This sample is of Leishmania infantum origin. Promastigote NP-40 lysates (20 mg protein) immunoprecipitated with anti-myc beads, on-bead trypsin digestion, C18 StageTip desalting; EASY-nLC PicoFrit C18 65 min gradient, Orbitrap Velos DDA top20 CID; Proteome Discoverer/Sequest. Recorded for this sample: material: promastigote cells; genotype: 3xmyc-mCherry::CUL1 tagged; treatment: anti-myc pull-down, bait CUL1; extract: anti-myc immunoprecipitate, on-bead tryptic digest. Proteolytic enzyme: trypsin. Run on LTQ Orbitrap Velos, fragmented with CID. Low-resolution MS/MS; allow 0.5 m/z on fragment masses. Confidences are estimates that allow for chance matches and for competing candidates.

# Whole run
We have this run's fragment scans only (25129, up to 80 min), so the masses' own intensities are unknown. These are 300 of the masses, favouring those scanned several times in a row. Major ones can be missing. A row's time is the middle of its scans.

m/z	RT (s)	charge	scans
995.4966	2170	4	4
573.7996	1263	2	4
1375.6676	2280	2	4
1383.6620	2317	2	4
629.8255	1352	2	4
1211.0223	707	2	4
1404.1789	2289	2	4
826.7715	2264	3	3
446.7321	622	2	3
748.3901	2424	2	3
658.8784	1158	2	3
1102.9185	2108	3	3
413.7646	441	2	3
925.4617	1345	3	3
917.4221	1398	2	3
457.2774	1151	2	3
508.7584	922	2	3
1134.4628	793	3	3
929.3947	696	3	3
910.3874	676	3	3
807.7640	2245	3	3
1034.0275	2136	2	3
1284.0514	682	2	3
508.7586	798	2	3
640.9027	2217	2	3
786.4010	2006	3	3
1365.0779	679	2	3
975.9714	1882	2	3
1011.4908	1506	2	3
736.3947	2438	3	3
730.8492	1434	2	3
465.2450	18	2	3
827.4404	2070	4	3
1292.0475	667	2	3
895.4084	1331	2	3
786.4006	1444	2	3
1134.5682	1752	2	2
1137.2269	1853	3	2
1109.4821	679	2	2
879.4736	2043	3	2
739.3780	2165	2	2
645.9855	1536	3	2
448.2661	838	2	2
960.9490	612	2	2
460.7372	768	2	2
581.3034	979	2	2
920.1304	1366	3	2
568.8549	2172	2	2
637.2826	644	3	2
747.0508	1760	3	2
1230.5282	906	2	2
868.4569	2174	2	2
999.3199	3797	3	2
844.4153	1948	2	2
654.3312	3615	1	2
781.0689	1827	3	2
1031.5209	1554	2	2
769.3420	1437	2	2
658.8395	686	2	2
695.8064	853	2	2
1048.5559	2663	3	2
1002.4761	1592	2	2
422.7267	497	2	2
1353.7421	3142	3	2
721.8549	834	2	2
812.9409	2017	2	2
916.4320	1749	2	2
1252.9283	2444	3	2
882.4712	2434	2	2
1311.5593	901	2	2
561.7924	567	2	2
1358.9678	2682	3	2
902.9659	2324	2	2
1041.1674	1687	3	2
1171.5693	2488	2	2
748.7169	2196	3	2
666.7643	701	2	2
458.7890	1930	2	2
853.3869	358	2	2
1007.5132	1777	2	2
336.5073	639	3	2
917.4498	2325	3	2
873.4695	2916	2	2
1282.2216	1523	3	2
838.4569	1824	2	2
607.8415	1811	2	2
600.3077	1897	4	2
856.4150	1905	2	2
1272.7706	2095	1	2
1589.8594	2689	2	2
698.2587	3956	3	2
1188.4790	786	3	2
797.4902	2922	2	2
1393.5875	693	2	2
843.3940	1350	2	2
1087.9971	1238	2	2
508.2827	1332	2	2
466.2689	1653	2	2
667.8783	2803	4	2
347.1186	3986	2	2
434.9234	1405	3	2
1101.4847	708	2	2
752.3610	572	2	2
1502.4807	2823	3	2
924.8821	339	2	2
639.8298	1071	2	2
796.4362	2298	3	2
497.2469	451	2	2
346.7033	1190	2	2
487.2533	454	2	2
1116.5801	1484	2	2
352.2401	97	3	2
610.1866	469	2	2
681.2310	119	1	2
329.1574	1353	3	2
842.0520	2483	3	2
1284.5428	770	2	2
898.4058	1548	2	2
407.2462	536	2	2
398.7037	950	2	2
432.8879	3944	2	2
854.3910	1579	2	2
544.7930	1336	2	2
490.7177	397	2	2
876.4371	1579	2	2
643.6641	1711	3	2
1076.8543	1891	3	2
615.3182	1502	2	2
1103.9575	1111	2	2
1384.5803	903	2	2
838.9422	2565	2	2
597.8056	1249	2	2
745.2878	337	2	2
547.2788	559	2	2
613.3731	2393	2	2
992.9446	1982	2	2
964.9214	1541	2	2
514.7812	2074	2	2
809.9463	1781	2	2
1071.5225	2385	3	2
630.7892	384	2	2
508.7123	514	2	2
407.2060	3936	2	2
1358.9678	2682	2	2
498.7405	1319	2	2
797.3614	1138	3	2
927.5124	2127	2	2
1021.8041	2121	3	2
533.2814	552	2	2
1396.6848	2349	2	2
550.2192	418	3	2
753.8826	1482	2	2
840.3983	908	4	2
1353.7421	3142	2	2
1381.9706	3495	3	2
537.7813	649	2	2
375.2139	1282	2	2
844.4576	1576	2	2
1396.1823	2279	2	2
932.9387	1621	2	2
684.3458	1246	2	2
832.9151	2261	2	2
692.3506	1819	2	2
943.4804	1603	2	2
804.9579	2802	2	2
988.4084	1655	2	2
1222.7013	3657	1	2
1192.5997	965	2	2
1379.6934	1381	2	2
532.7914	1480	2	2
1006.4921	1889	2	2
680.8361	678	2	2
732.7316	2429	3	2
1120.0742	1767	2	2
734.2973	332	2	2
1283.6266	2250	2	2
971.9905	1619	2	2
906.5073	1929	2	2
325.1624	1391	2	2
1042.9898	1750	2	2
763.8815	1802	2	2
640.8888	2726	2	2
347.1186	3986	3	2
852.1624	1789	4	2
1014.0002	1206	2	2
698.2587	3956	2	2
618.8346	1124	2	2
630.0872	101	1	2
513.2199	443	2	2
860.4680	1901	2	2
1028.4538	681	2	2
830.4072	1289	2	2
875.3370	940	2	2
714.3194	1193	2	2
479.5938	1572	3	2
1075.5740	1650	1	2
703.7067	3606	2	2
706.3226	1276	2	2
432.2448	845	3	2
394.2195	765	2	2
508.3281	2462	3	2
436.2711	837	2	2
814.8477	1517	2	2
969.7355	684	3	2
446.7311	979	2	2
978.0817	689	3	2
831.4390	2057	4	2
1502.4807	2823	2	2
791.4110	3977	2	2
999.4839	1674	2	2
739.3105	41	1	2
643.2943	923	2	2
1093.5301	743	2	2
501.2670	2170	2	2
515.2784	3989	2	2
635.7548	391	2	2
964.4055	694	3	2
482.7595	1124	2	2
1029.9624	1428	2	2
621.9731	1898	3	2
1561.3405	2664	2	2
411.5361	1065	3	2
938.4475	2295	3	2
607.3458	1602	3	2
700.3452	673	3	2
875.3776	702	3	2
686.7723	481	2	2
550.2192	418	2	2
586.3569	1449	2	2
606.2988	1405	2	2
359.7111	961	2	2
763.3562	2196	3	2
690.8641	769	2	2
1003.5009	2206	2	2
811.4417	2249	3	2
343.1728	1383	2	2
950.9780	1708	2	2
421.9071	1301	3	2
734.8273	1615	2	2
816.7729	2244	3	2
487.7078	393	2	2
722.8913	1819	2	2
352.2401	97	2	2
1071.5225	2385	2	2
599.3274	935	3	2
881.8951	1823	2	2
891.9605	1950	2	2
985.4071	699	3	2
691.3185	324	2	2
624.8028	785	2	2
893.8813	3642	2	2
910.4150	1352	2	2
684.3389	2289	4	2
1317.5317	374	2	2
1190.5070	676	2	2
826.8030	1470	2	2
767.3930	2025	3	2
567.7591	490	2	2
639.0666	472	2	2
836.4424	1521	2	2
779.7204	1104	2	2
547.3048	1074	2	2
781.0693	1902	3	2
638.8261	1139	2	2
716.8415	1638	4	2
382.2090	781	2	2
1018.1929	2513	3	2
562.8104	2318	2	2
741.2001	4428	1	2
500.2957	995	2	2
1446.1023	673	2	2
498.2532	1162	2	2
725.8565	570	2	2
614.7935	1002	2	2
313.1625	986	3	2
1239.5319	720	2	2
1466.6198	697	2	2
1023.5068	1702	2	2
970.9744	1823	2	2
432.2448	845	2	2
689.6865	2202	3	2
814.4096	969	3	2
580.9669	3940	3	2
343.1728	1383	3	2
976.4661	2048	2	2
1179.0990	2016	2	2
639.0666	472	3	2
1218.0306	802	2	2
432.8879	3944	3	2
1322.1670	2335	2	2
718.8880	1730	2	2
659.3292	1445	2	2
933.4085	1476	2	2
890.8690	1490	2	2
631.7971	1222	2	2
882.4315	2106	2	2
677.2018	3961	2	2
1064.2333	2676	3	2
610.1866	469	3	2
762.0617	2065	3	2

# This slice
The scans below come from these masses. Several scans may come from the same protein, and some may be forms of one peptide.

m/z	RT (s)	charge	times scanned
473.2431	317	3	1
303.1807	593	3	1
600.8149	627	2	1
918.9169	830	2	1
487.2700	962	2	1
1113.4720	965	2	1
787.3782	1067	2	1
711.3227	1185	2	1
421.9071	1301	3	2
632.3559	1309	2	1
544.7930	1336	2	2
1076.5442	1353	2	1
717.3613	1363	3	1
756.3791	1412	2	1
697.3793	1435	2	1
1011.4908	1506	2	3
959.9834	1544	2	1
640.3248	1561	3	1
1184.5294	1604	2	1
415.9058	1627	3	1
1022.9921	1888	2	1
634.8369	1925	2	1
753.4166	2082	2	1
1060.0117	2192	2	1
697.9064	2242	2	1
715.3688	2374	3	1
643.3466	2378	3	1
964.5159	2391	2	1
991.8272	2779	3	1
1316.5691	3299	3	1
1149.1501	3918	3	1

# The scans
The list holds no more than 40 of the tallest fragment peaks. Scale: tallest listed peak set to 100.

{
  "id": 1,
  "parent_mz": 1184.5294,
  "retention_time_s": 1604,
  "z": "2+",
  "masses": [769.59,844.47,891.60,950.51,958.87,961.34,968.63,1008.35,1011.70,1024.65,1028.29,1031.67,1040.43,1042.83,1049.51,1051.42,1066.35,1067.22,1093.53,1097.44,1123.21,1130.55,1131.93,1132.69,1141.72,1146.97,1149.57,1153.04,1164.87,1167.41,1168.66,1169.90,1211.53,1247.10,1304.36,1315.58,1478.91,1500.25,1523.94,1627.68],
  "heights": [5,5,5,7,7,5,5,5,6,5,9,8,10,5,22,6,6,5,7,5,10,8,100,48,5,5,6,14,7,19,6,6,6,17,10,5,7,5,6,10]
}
Match: unassigned

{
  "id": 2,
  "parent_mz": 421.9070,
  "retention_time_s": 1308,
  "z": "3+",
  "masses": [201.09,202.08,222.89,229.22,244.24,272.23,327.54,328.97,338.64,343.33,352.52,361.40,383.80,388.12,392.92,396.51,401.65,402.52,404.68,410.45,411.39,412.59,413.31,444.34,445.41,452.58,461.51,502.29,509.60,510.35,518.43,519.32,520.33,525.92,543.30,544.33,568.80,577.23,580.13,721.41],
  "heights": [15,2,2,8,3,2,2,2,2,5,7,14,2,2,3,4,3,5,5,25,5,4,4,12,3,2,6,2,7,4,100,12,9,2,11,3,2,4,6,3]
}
Match: DLNHLQVTVPK
Match confidence: 99%
Source protein: Putative 40S ribosomal protein S4 (LINJ_13_1130, A4HVQ1)
Labelled peaks:
  244.24 y2
  444.34 y4
  543.30 y5
  392.92 y7++
  518.43 y9++
  229.22 b2
  721.41 b6
  361.40 b6++
  201.09 a2
  445.41 y4 isotope
  544.33 y5 isotope

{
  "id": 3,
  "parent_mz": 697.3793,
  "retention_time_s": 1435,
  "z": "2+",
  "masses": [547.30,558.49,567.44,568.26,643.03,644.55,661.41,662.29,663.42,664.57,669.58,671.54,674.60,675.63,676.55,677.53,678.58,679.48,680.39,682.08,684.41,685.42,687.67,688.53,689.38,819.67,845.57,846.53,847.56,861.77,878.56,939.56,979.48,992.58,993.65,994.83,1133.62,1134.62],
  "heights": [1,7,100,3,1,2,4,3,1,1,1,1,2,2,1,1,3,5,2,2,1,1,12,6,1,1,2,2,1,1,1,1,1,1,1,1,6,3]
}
Match: FIPGTFTNQIQK
Match confidence: 90%
Source protein: Small ribosomal subunit protein uS2 (LinJ36.5570, A4IDS4)
Labelled peaks:
  1133.62 y10
  567.44 y10++
  558.49 y10-H2O++
  1134.62 y10 isotope

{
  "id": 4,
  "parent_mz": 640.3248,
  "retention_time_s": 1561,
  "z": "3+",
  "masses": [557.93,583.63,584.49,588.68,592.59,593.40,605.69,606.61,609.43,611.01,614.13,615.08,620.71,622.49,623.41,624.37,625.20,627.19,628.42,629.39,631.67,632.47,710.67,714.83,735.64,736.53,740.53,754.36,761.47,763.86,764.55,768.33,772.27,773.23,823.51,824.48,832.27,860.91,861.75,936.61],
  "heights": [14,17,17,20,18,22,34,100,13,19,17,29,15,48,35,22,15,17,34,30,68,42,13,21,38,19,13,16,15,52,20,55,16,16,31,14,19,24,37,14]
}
Match: YPDPHTSIGDTIVYNVK
Match confidence: 60%
Source protein: Putative 40S ribosomal protein S4 (LINJ_13_1130, A4HVQ1), if the peptide is right
Labelled peaks:
  622.49 y5
  735.64 y6
  736.53 y6 isotope

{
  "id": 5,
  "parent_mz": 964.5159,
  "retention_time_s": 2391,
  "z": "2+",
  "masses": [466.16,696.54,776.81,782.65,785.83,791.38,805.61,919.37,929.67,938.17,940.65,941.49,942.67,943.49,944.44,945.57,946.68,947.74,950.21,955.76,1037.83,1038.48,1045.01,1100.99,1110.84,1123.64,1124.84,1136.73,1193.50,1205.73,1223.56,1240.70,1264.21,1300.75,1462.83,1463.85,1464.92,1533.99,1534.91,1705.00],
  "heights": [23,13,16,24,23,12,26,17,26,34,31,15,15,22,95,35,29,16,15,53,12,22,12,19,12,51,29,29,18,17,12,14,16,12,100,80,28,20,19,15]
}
Match: HSGLAPEIPEDLYFLVK
Match confidence: 90%
Source protein: 40S_ribosomal_protein_S13_-_putative (LINF_190008800, A0A6L0X995)
Labelled peaks:
  782.65 y6
  1123.64 y9
  1462.83 y12
  1533.99 y13
  466.16 b5
  805.61 b8
  955.76 precursor-H2O++
  1463.85 y12 isotope
  1534.91 y13 isotope

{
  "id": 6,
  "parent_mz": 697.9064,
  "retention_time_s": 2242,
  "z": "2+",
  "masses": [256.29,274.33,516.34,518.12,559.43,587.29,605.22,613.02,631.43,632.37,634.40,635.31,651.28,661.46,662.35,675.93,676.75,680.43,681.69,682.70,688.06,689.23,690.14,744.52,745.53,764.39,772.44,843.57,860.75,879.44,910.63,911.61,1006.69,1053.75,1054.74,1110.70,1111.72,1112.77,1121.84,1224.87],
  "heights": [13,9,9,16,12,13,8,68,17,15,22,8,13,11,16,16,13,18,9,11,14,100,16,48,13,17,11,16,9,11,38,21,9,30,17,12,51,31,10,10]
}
Match: AVNGPLVILEDVR
Match confidence: 99%
Source protein: Vacuolar proton pump subunit B (LINF_280031400, A0A6L0XIY2)
Labelled peaks:
  274.33 y2
  518.12 y4
  631.43 y5
  744.52 y6
  843.57 y7
  1053.75 y9
  1110.70 y10
  1224.87 y11
  613.02 y11++
  651.28 b7
  764.39 b8
  1006.69 b10
  1121.84 b11
  256.29 y2-H2O
  634.40 b7-NH3
  689.23 precursor-H2O++
  635.31 b7-NH3 isotope
  745.53 y6 isotope
  1054.74 y9 isotope

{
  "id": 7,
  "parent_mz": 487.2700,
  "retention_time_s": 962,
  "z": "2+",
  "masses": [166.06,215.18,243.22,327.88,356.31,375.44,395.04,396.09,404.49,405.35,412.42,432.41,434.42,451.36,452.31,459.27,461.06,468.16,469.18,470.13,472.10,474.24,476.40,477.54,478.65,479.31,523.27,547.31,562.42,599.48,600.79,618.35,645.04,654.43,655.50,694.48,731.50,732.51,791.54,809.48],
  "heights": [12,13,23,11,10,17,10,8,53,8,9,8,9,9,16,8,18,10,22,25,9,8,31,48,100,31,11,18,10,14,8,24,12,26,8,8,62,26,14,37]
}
Match: IELADGTVR
Match confidence: 99%
Source protein: Vacuolar proton pump subunit B (LINF_280031400, A0A6L0XIY2)
Labelled peaks:
  375.44 y3
  432.41 y4
  547.31 y5
  618.35 y6
  731.50 y7
  243.22 b2
  356.31 b3
  599.48 b6
  215.18 a2
  478.65 precursor-H2O++
  732.51 y7 isotope

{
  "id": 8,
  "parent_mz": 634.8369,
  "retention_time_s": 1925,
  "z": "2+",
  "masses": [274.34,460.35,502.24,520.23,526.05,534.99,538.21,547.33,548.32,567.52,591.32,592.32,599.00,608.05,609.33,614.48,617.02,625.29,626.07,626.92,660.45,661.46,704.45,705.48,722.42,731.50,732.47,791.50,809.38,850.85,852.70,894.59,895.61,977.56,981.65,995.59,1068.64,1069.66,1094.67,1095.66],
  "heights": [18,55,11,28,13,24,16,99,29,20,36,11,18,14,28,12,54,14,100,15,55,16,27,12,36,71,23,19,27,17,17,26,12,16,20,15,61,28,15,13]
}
Match: (-17.03)-QGYKSLAYLSR
Match confidence: 90%
Source protein: Hypothetical_protein_-_conserved (LINF_320042900, A0A6L0XMF3)
Labelled peaks:
  538.21 y4
  609.33 y5
  722.42 y6
  809.38 y7
  460.35 b4
  547.33 b5
  274.34 b5++
  660.45 b6
  731.50 b7
  894.59 b8
  1094.67 b10
  704.45 y6-H2O
  791.50 y7-H2O
  626.07 precursor-H2O++
  548.32 b5 isotope
  661.46 b6 isotope
  705.48 y6-H2O isotope
  732.47 b7 isotope
  895.61 b8 isotope
  1095.66 b10 isotope

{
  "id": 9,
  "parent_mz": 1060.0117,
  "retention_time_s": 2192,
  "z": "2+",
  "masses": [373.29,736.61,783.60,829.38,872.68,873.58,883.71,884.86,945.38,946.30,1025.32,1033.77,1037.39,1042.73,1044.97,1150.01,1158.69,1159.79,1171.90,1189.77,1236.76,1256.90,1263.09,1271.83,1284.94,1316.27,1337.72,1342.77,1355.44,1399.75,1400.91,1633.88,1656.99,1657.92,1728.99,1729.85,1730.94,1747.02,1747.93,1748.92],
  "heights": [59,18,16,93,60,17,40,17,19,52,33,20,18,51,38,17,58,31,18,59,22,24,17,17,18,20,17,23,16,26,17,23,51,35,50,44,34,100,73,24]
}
Match: EVFSPC(+57.02)GAIC(+57.02)DFHLIPTR
Match confidence: 99%
Source protein: RNA-binding_protein_-_putative (LINF_270028100, A0A6L0XM44)
Labelled peaks:
  373.29 y3
  736.61 y6
  883.71 y7
  1158.69 y9
  1271.83 y10
  1342.77 y11
  1399.75 y12
  1656.99 y14
  829.38 y14++
  872.68 y15++
  946.30 y16++
  1236.76 b11
  1633.88 b14
  1747.02 b15
  1728.99 b15-H2O
  884.86 y7 isotope
  1159.79 y9 isotope
  1400.91 y12 isotope
  1657.92 y14 isotope
  1729.85 b15-H2O isotope
  1747.93 b15 isotope

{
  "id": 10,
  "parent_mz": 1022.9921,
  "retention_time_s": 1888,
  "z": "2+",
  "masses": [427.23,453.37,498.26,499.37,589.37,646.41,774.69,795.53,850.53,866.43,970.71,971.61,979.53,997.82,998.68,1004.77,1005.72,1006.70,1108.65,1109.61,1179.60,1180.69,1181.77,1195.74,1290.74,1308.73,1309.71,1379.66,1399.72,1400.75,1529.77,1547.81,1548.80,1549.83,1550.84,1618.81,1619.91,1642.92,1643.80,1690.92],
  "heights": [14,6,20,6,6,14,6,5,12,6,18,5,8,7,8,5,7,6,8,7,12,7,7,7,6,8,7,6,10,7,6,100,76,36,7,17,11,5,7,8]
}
Match: AAAAAAAPAAEAEEGFGWVER
Match confidence: 99%
Source protein: Small ribosomal subunit protein uS2 (LinJ36.5570, A4IDS4)
Labelled peaks:
  589.37 y4
  646.41 y5
  850.53 y7
  979.53 y8
  1108.65 y9
  1179.60 y10
  1308.73 y11
  1379.66 y12
  1547.81 y14
  774.69 y14++
  1618.81 y15
  427.23 b6
  498.26 b7
  866.43 b11
  1195.74 b14
  1399.72 b16
  1642.92 b18
  1290.74 y11-H2O
  1529.77 y14-H2O
  499.37 b7 isotope
  1109.61 y9 isotope
  1180.69 y10 isotope
  1309.71 y11 isotope
  1400.75 b16 isotope
  1548.80 y14 isotope
  1619.91 y15 isotope

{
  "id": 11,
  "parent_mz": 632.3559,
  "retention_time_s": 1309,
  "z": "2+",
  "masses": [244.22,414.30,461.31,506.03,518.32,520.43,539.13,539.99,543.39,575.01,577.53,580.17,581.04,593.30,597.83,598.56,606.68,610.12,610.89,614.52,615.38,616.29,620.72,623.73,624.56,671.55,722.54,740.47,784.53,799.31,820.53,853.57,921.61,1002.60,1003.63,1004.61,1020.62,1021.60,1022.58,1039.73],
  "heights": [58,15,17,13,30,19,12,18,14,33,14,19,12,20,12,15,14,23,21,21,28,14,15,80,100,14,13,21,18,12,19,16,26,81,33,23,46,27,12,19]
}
Same neutral mass as scan 2, at another charge and at about the same time. Recurring here: scan 2's y2, y5 and y9++.
Match: DLNHLQVTVPK
Match confidence: 99%
Source protein: Putative 40S ribosomal protein S4 (LINJ_13_1130, A4HVQ1)
Labelled peaks:
  244.22 y2
  543.39 y5
  671.55 y6
  784.53 y7
  921.61 y8
  518.32 y9++
  575.01 y10++
  593.30 b5
  820.53 b7
  1020.62 b9
  1002.60 b9-H2O
  461.31 y8++ or b8++
  623.73 precursor-H2O++
  1003.63 b9-H2O isotope
  1021.60 b9 isotope

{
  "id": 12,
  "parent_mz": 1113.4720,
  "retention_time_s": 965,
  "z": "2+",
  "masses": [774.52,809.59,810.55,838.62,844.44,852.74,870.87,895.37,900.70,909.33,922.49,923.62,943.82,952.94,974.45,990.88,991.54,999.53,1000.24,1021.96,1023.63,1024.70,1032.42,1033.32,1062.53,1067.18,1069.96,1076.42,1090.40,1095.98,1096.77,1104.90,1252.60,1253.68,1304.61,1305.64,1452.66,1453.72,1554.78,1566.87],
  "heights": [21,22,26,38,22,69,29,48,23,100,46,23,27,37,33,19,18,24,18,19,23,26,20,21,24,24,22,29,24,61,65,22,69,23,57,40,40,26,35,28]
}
Match: VEEEGQHITNDAENHISC(+57.02)SG
Match confidence: 99%
Source protein: Hypothetical_protein_-_conserved (LINF_230018500, A0A6L0XE70)
Labelled peaks:
  774.52 y7
  974.45 y9
  1304.61 y12
  1554.78 y14
  999.53 y18++
  922.49 b8
  1023.63 b9
  1252.60 b11
  1452.66 b13
  923.62 b8 isotope
  1253.68 b11 isotope
  1305.64 y12 isotope
  1453.72 b13 isotope

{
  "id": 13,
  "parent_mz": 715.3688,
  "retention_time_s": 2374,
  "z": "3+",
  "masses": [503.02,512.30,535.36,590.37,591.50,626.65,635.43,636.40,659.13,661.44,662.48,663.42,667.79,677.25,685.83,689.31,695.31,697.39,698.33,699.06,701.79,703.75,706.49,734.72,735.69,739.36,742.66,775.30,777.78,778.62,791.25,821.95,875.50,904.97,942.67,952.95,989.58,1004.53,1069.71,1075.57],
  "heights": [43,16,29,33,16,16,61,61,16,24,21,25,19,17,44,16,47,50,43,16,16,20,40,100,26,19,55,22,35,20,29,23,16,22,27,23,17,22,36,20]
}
Match: ANC(+57.02)IDSTLEAPVVIASELNK
Match confidence: 90%
Source protein: rRNA 2'-O-methyltransferase fibrillarin (LINF_360038800, A0A6L0Y2A2)
Labelled peaks:
  590.37 y5
  661.44 y6
  1069.71 y10
  535.36 y10++
  635.43 y12++
  875.50 b8
  1004.53 b9
  1075.57 b10
  685.83 b13++
  777.78 b15++
  942.67 b18++
  742.66 y14++ or b14++
  591.50 y5 isotope

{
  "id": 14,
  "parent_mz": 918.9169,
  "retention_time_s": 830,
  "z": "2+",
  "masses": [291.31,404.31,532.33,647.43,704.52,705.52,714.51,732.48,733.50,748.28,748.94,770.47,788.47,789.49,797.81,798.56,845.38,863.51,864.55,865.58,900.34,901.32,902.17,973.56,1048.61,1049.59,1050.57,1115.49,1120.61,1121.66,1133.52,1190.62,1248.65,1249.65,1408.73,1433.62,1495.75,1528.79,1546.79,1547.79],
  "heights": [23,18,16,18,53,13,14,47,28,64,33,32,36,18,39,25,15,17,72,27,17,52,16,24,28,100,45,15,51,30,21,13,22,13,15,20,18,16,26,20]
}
Match: EIVSC(+57.02)QAGQC(+57.02)GN(+0.98)QIGSK
Match confidence: 75%
Not ruled out: EIVSC(+57.02)QAGQC(+57.02)GNQ(+0.98)IGSK 20%
Same sequence; the site is what is uncertain.
Source protein: Tubulin beta chain (LINF_080017700, A0A6L0WTB9)
Labelled peaks, taking the likeliest candidate:
  291.31 y3
  404.31 y4
  532.33 y5
  647.43 y6
  704.52 y7
  864.55 y8
  1049.59 y10
  1120.61 y11
  1248.65 y12
  1408.73 y13
  1495.75 y14
  748.28 y14++
  797.81 y15++
  788.47 b7
  973.56 b9
  1133.52 b10
  1190.62 b11
  1433.62 b13
  1546.79 b14
  770.47 b7-H2O
  1115.49 b10-H2O
  1528.79 b14-H2O
  705.52 y7 isotope
  789.49 b7 isotope
  865.58 y8 isotope
  1050.57 y10 isotope
  1121.66 y11 isotope
  1249.65 y12 isotope
  1547.79 b14 isotope

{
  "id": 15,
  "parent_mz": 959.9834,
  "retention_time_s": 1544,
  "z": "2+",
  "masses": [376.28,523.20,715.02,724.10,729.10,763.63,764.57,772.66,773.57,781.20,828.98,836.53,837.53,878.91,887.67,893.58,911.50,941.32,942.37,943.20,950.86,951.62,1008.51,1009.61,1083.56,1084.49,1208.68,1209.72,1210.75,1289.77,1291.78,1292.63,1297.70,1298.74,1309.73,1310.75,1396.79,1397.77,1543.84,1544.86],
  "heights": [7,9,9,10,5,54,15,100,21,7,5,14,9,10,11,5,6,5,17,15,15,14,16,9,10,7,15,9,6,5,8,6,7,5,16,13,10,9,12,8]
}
Match: YPDPHTSIGDTIVYNVK
Match confidence: 99%
Source protein: Putative 40S ribosomal protein S4 (LINJ_13_1130, A4HVQ1)
Labelled peaks:
  523.20 y4
  836.53 y7
  1008.51 y9
  1208.68 y11
  1309.73 y12
  724.10 y13++
  1543.84 y14
  772.66 y14++
  376.28 b3
  911.50 b8
  1083.56 b10
  1297.70 b12
  1396.79 b13
  1291.78 y12-H2O
  715.02 y13-H2O++
  763.63 y14-H2O++
  893.58 b8-H2O
  950.86 precursor-H2O++
  837.53 y7 isotope
  1009.61 y9 isotope
  1084.49 b10 isotope
  1209.72 y11 isotope
  1298.74 b12 isotope
  1310.75 y12 isotope
  1397.77 b13 isotope
  1544.86 y14 isotope

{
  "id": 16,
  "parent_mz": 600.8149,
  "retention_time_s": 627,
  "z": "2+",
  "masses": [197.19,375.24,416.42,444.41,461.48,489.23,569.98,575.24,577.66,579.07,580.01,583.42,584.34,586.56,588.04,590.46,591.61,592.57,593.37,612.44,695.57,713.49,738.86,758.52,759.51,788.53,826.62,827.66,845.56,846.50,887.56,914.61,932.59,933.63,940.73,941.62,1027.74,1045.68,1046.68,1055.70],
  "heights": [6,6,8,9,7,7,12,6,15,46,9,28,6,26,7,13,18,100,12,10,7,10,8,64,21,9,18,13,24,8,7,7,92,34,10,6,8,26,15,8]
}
Match: ALEVAQQGAEGK
Match confidence: 90%
Source protein: Ribosomal_protein_L22p/L17e_-_putative (LINF_220014700, A0A6L0XIU0)
Labelled peaks:
  461.48 y5
  788.53 y8
  887.56 y9
  444.41 y9++
  612.44 b6
  591.61 precursor-H2O++

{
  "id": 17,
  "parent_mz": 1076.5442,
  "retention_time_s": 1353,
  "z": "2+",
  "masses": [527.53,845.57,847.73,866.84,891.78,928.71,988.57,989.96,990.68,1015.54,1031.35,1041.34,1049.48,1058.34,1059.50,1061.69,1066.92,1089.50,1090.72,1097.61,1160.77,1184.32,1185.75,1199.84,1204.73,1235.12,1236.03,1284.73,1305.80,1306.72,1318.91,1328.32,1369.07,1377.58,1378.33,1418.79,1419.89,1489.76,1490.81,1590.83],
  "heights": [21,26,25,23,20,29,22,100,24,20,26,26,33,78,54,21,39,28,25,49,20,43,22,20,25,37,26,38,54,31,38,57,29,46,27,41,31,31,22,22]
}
Match: KTATC(+57.02)VAITDVNAEDEATLK selected as M+2
Match confidence: 90%
Source protein: 60S ribosomal protein L7a (LINJ_07_0550, A4HT78)
Labelled peaks:
  990.68 y9
  1089.50 y10
  1204.73 y11
  1305.80 y12
  1418.79 y13
  1489.76 y14
  845.57 b8
  1061.69 b10
  1160.77 b11
  928.71 b9-H2O
  1066.92 precursor-H2O++
  1306.72 y12 isotope
  1419.89 y13 isotope
  1490.81 y14 isotope

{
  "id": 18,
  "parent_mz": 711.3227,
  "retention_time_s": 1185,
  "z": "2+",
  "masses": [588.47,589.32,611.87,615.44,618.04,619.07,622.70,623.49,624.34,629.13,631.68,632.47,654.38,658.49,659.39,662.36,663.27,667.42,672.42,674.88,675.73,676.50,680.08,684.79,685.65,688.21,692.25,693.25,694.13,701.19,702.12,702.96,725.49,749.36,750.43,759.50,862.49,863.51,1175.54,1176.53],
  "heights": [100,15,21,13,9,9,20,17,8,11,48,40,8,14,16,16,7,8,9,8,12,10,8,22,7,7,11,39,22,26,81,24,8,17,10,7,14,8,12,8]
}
Match: SASPSELSGDEWR selected as M+1
Match confidence: 99%
Source protein: DNA topoisomerase (LINF_280024100, A0A6L0XIP2)
Labelled peaks:
  662.36 y5
  749.36 y6
  862.49 y7
  1175.54 y10
  588.47 y10++
  631.68 y11++
  667.42 y12++
  672.42 b7
  759.50 b8
  654.38 b7-H2O
  702.12 precursor-H2O++
  663.27 y5 isotope
  750.43 y6 isotope
  863.51 y7 isotope
  1176.53 y10 isotope

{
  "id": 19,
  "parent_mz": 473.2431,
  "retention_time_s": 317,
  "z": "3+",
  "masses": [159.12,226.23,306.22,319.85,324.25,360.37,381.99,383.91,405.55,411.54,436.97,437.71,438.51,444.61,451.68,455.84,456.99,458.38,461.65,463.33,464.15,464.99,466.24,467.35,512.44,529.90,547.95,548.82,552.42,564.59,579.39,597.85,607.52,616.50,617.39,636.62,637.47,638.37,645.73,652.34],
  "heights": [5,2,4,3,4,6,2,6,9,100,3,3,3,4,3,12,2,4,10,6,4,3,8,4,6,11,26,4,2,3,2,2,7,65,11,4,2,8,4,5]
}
Match: SVHAAADKYDVNK
Match confidence: 99%
Source protein: 40S ribosomal protein S8 (LINF_240026900, A0A6L0XF63)
Labelled peaks:
  360.37 y3
  638.37 y5
  383.91 y6++
  512.44 y9++
  547.95 y10++
  616.50 y11++
  411.54 y11+++
  324.25 b3
  466.24 b5
  652.34 b7
  529.90 b10++
  579.39 b11++
  306.22 b3-H2O
  159.12 a2
  405.55 y11-H2O+++ or y11-NH3+++

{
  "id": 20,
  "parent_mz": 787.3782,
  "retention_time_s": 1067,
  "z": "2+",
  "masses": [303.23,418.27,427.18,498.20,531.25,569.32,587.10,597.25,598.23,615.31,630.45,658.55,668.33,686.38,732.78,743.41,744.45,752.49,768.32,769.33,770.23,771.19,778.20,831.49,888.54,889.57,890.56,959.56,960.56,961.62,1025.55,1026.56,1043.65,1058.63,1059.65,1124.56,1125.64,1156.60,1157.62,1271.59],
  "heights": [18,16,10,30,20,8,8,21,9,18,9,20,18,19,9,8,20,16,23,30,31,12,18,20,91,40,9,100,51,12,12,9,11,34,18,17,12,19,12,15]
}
Match: EEEGAVAGSNVLDQR
Match confidence: 99%
Source protein: Casein kinase II subunit beta (LINF_360060400, A0A6L0XSY2)
Labelled peaks:
  303.23 y2
  418.27 y3
  531.25 y4
  630.45 y5
  744.45 y6
  831.49 y7
  888.54 y8
  959.56 y9
  1058.63 y10
  658.55 y13++
  615.31 b6
  686.38 b7
  743.41 b8
  1043.65 b11
  1156.60 b12
  1271.59 b13
  427.18 b4-H2O
  498.20 b5-H2O
  597.25 b6-H2O
  668.33 b7-H2O
  1025.55 b11-H2O
  598.23 b6-H2O isotope
  889.57 y8 isotope
  960.56 y9 isotope
  1026.56 b11-H2O isotope
  1059.65 y10 isotope
  1157.62 b12 isotope

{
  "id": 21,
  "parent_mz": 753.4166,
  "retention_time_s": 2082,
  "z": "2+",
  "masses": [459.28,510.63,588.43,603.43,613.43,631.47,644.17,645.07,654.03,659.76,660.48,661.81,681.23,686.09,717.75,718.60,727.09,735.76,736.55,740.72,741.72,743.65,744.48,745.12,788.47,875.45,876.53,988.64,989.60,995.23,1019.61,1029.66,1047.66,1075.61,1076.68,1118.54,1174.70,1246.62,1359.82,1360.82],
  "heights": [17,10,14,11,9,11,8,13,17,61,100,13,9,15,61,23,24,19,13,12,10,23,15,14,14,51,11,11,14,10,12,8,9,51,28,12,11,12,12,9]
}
Match: FALVSLSEAEAQIK
Match confidence: 99%
Source protein: Putative 40S ribosomal protein S4 (LINJ_13_1130, A4HVQ1)
Labelled peaks:
  459.28 y4
  588.43 y5
  659.76 y6
  788.47 y7
  875.45 y8
  988.64 y9
  1075.61 y10
  1174.70 y11
  644.17 y12++
  631.47 b6
  1047.66 b10
  1118.54 b11
  1246.62 b12
  1359.82 b13
  613.43 b6-H2O
  1029.66 b10-H2O
  603.43 a6
  1019.61 a10
  876.53 y8 isotope
  1076.68 y10 isotope
  1360.82 b13 isotope

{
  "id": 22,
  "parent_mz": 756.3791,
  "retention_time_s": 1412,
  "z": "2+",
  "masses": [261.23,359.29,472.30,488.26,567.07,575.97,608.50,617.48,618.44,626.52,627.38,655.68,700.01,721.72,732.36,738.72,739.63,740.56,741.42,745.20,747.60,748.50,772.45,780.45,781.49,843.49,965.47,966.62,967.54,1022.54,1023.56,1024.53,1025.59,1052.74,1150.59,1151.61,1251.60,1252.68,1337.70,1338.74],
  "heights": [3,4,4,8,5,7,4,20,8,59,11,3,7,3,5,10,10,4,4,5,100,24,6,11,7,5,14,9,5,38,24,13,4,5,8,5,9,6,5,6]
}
Match: LFTQGGQYEEALR
Match confidence: 99%
Source protein: Tetratricopeptide_repeat_-_putative (LINF_210010900, A0A6L0XCD5)
Labelled peaks:
  359.29 y3
  488.26 y4
  780.45 y6
  965.47 y8
  1022.54 y9
  1150.59 y10
  575.97 y10++
  1251.60 y11
  626.52 y11++
  700.01 y12++
  261.23 b2
  732.36 b7
  1024.53 b9
  1337.70 b12
  472.30 b4-H2O
  617.48 y5 or y11-H2O++
  747.60 precursor-H2O++
  781.49 y6 isotope
  966.62 y8 isotope
  1023.56 y9 isotope
  1025.59 b9 isotope
  1151.61 y10 isotope
  1252.68 y11 isotope

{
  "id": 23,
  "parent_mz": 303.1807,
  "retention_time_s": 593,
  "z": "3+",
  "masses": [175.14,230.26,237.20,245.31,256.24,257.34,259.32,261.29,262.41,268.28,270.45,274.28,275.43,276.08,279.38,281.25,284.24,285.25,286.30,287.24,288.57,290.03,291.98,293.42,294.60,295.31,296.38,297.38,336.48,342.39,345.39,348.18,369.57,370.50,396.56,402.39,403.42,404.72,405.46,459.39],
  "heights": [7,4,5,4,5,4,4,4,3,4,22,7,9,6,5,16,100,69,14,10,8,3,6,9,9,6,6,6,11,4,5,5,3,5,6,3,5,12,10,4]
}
Match: VHVIFHR
Match confidence: 90%
Source protein: ATP_synthase_F1_subunit_gamma_protein_-_putative (LINF_210027500, A0A6L0XFZ3)
Labelled peaks:
  175.14 y1
  459.39 y3
  336.48 y5++
  404.72 y6++
  270.45 y6+++
  237.20 b2

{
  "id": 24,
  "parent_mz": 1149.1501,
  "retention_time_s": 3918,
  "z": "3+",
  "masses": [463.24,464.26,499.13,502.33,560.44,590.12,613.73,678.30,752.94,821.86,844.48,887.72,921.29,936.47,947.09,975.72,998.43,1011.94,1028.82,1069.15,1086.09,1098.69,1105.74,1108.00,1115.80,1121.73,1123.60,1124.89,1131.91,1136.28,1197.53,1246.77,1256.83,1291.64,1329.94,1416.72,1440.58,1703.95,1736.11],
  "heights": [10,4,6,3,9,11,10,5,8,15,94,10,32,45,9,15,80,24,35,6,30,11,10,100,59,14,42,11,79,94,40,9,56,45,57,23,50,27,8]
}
Match: not identified

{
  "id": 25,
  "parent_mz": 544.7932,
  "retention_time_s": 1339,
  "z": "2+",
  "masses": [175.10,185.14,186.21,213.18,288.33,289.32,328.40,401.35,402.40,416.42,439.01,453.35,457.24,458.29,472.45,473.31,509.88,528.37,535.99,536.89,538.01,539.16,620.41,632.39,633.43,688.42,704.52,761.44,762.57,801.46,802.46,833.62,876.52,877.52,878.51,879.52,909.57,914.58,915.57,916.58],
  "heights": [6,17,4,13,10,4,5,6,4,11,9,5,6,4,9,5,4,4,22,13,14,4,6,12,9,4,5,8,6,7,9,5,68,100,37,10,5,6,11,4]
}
Match: LVDEC(+57.02)ALLR
Match confidence: 99%
Source protein: Tetratricopeptide_repeat_-_putative (LINF_210010900, A0A6L0XCD5)
Labelled peaks:
  175.10 y1
  288.33 y2
  401.35 y3
  472.45 y4
  632.39 y5
  761.44 y6
  876.52 y7
  439.01 y7++
  213.18 b2
  457.24 b4
  688.42 b6
  801.46 b7
  914.58 b8
  185.14 a2
  535.99 precursor-H2O++

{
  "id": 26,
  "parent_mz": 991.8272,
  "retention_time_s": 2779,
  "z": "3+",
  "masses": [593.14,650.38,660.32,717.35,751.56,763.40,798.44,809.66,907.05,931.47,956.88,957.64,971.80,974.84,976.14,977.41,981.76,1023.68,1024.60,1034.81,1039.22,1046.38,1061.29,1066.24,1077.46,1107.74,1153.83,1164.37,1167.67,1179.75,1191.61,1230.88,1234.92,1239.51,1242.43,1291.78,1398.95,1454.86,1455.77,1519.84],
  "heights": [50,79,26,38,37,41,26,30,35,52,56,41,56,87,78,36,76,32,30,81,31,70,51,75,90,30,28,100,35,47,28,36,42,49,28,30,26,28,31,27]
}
Match: EALQAFSDGFTSTVSGPVGVFLIGSDDEK
Match confidence: 90%
Source protein: Alanine--tRNA ligase (LINF_220021600, A0A6L0XDT5)
Labelled peaks:
  593.14 y5
  650.38 y6
  763.40 y7
  1023.68 y9
  1179.75 y11
  717.35 y14++
  1519.84 y15
  660.32 b6
  1167.67 b11
  1454.86 b14
  976.14 b20++
  1234.92 b25++
  1153.83 b23-H2O++
  1455.77 b14 isotope

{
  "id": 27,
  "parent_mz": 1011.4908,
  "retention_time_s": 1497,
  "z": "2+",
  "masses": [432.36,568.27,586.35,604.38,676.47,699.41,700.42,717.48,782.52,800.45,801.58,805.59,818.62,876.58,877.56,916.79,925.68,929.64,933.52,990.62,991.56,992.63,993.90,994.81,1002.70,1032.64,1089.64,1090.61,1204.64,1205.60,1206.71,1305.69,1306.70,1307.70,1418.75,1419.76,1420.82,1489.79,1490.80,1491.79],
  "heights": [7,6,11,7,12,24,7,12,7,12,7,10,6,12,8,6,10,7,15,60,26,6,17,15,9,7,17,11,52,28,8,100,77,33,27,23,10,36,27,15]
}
Match: TATC(+57.02)VAITDVNAEDEATLK
Match confidence: 99%
Source protein: 60S ribosomal protein L7a (LINJ_07_0550, A4HT78)
Labelled peaks:
  432.36 y4
  676.47 y6
  805.59 y7
  876.58 y8
  990.62 y9
  1089.64 y10
  1204.64 y11
  1305.69 y12
  1418.75 y13
  1489.79 y14
  925.68 y17++
  604.38 b6
  717.48 b7
  818.62 b8
  933.52 b9
  1032.64 b10
  586.35 b6-H2O
  699.41 b7-H2O
  800.45 b8-H2O
  1002.70 precursor-H2O++
  801.58 b8-H2O isotope
  877.56 y8 isotope
  991.56 y9 isotope
  1090.61 y10 isotope
  1205.60 y11 isotope
  1306.70 y12 isotope
  1419.76 y13 isotope
  1490.80 y14 isotope

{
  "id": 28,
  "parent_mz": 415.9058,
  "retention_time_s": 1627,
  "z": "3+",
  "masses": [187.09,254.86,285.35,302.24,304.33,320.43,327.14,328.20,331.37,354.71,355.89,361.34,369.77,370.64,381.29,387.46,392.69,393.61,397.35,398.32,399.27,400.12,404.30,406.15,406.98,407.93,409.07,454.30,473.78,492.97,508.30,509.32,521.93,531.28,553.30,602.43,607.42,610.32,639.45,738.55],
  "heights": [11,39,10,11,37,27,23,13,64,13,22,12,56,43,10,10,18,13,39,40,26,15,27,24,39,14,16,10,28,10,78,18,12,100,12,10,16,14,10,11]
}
Match: GKPLGWVFVDK
Match confidence: 98%
Source protein: Protein disulfide-isomerase (LINF_360081500, A0A6L0XUN7)
Labelled peaks:
  361.34 y3
  508.30 y4
  254.86 y4++
  607.42 y5
  304.33 y5++
  397.35 y6++
  531.28 y9++
  639.45 b6
  320.43 b6++
  738.55 b7
  369.77 b7++
  492.97 b9++
  509.32 y4 isotope

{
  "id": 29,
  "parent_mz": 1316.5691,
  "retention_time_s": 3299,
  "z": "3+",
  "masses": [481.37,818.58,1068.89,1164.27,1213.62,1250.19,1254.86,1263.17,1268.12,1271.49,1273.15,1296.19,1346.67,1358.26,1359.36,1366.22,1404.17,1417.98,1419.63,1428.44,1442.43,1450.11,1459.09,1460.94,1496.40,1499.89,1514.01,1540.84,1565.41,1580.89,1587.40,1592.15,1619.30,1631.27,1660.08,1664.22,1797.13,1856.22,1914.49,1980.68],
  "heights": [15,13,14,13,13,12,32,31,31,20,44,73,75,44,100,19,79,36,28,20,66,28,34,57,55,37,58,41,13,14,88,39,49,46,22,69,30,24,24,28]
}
Match: none found

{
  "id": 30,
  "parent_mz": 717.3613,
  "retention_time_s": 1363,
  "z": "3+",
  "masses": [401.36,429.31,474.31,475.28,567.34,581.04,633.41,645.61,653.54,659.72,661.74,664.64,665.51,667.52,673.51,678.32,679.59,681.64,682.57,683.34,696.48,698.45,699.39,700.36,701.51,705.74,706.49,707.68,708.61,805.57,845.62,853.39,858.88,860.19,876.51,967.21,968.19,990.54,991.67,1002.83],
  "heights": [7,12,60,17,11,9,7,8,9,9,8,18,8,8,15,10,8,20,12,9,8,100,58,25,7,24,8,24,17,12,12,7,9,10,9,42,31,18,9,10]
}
Relative to scan 27, the neutral mass is about 128.10 Da heavier. Shared peaks include scan 27's y7, y8 and y9. Shifted by that mass: that scan's b7 to 845.62 (b8 here).
Match: KTATC(+57.02)VAITDVNAEDEATLK
Match confidence: 90%
Source protein: 60S ribosomal protein L7a (LINJ_07_0550, A4HT78)
Labelled peaks:
  805.57 y7
  876.51 y8
  990.54 y9
  653.54 y12++
  845.62 b8
  581.04 b11++
  673.51 b13++
  860.19 b16++
  664.64 b13-H2O++
  633.41 a6
  1002.83 b19++ or y19-H2O++
  991.67 y9 isotope

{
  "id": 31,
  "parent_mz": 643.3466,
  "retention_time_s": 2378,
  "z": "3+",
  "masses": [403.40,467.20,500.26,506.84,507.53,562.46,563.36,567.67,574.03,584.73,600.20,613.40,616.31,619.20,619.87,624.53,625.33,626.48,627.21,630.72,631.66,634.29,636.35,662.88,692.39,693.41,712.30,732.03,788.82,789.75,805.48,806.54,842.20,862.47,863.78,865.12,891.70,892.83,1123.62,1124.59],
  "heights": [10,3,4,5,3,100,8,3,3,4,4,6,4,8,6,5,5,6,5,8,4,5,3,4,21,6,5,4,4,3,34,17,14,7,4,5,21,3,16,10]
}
Match: HSGLAPEIPEDLYFLVK
Match confidence: 99%
Source protein: 40S_ribosomal_protein_S13_-_putative (LINF_190008800, A0A6L0X995)
Labelled peaks:
  1123.62 y9
  562.46 y9++
  732.03 y12++
  692.39 b7
  805.48 b8
  403.40 b8++
  574.03 b11++
  842.20 b15++
  891.70 b16++
  693.41 b7 isotope
  806.54 b8 isotope
  1124.59 y9 isotope

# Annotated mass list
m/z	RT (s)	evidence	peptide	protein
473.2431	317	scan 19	SVHAAADKYDVNK	40S ribosomal protein S8 (A0A6L0XF63)
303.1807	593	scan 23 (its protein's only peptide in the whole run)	VHVIFHR	ATP_synthase_F1_subunit_gamma_protein_-_putative (A0A6L0XFZ3) (rests on one peptide)
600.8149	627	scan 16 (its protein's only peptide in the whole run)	ALEVAQQGAEGK	Ribosomal_protein_L22p/L17e_-_putative (A0A6L0XIU0) (rests on one peptide)
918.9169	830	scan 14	EIVSC(+57.02)QAGQC(+57.02)GN(+0.98)QIGSK (site uncertain)	Tubulin beta chain (A0A6L0WTB9)
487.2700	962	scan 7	IELADGTVR	Vacuolar proton pump subunit B (A0A6L0XIY2)
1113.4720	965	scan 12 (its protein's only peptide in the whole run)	VEEEGQHITNDAENHISC(+57.02)SG	Hypothetical_protein_-_conserved (A0A6L0XE70) (rests on one peptide)
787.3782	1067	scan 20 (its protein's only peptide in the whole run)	EEEGAVAGSNVLDQR	Casein kinase II subunit beta (A0A6L0XSY2) (rests on one peptide)
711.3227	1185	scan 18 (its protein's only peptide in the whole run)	SASPSELSGDEWR selected as M+1	DNA topoisomerase (A0A6L0XIP2) (rests on one peptide)
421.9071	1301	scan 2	DLNHLQVTVPK	Putative 40S ribosomal protein S4 (A4HVQ1)
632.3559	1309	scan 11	DLNHLQVTVPK	Putative 40S ribosomal protein S4 (A4HVQ1)
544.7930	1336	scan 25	LVDEC(+57.02)ALLR	Tetratricopeptide_repeat_-_putative (A0A6L0XCD5)
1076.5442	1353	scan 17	KTATC(+57.02)VAITDVNAEDEATLK selected as M+2	60S ribosomal protein L7a (A4HT78)
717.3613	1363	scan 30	KTATC(+57.02)VAITDVNAEDEATLK	60S ribosomal protein L7a (A4HT78)
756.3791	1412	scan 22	LFTQGGQYEEALR	Tetratricopeptide_repeat_-_putative (A0A6L0XCD5)
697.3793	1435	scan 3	FIPGTFTNQIQK	LinJ36.5570
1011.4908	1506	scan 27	TATC(+57.02)VAITDVNAEDEATLK	60S ribosomal protein L7a (A4HT78)
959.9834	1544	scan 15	YPDPHTSIGDTIVYNVK	Putative 40S ribosomal protein S4 (A4HVQ1)
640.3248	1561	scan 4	YPDPHTSIGDTIVYNVK (uncertain)	Putative 40S ribosomal protein S4 (A4HVQ1), if the peptide is right
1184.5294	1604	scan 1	unassigned	-
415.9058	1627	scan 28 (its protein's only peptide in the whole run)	GKPLGWVFVDK	Protein disulfide-isomerase (A0A6L0XUN7) (rests on one peptide)
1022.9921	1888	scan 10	AAAAAAAPAAEAEEGFGWVER	LinJ36.5570
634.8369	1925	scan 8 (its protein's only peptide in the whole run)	(-17.03)-QGYKSLAYLSR	Hypothetical_protein_-_conserved (A0A6L0XMF3) (rests on one peptide)
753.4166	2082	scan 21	FALVSLSEAEAQIK	Putative 40S ribosomal protein S4 (A4HVQ1)
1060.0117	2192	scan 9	EVFSPC(+57.02)GAIC(+57.02)DFHLIPTR	RNA-binding_protein_-_putative (A0A6L0XM44)
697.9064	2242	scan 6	AVNGPLVILEDVR	Vacuolar proton pump subunit B (A0A6L0XIY2)
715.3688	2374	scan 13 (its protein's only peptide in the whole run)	ANC(+57.02)IDSTLEAPVVIASELNK	rRNA 2'-O-methyltransferase fibrillarin (A0A6L0Y2A2) (rests on one peptide)
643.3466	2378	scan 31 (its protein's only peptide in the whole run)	HSGLAPEIPEDLYFLVK	40S_ribosomal_protein_S13_-_putative (A0A6L0X995) (rests on one peptide)
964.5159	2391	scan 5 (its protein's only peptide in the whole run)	HSGLAPEIPEDLYFLVK	40S_ribosomal_protein_S13_-_putative (A0A6L0X995) (rests on one peptide)
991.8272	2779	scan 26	EALQAFSDGFTSTVSGPVGVFLIGSDDEK	Alanine--tRNA ligase (A0A6L0XDT5)
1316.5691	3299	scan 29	unassigned	-
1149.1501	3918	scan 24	unassigned	-

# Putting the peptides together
- Scans 2, 11, 15 and 21: 3 peptides of Putative 40S ribosomal protein S4 (LINJ_13_1130, A4HVQ1). These scans cover residues 313-326, 353-369 and 435-445 of its 480 residues. Scan 4 may belong here too.
- Scans 3 and 10: 2 peptides of Small ribosomal subunit protein uS2 (LinJ36.5570, A4IDS4). These scans cover residues 106-117 and 218-238 of its 246 residues.
- Scans 6 and 7: 2 peptides of Vacuolar proton pump subunit B (LINF_280031400, A0A6L0XIY2). These scans cover residues 41-53 and 63-71 of its 495 residues.
- Scans 17, 27 and 30: 2 peptides of 60S ribosomal protein L7a (LINJ_07_0550, A4HT78). These scans cover residues 278-297 of its 348 residues.
- Scans 22 and 25: 2 peptides of Tetratricopeptide_repeat_-_putative (LINF_210010900, A0A6L0XCD5). These scans cover residues 838-850 and 872-880 of its 1154 residues.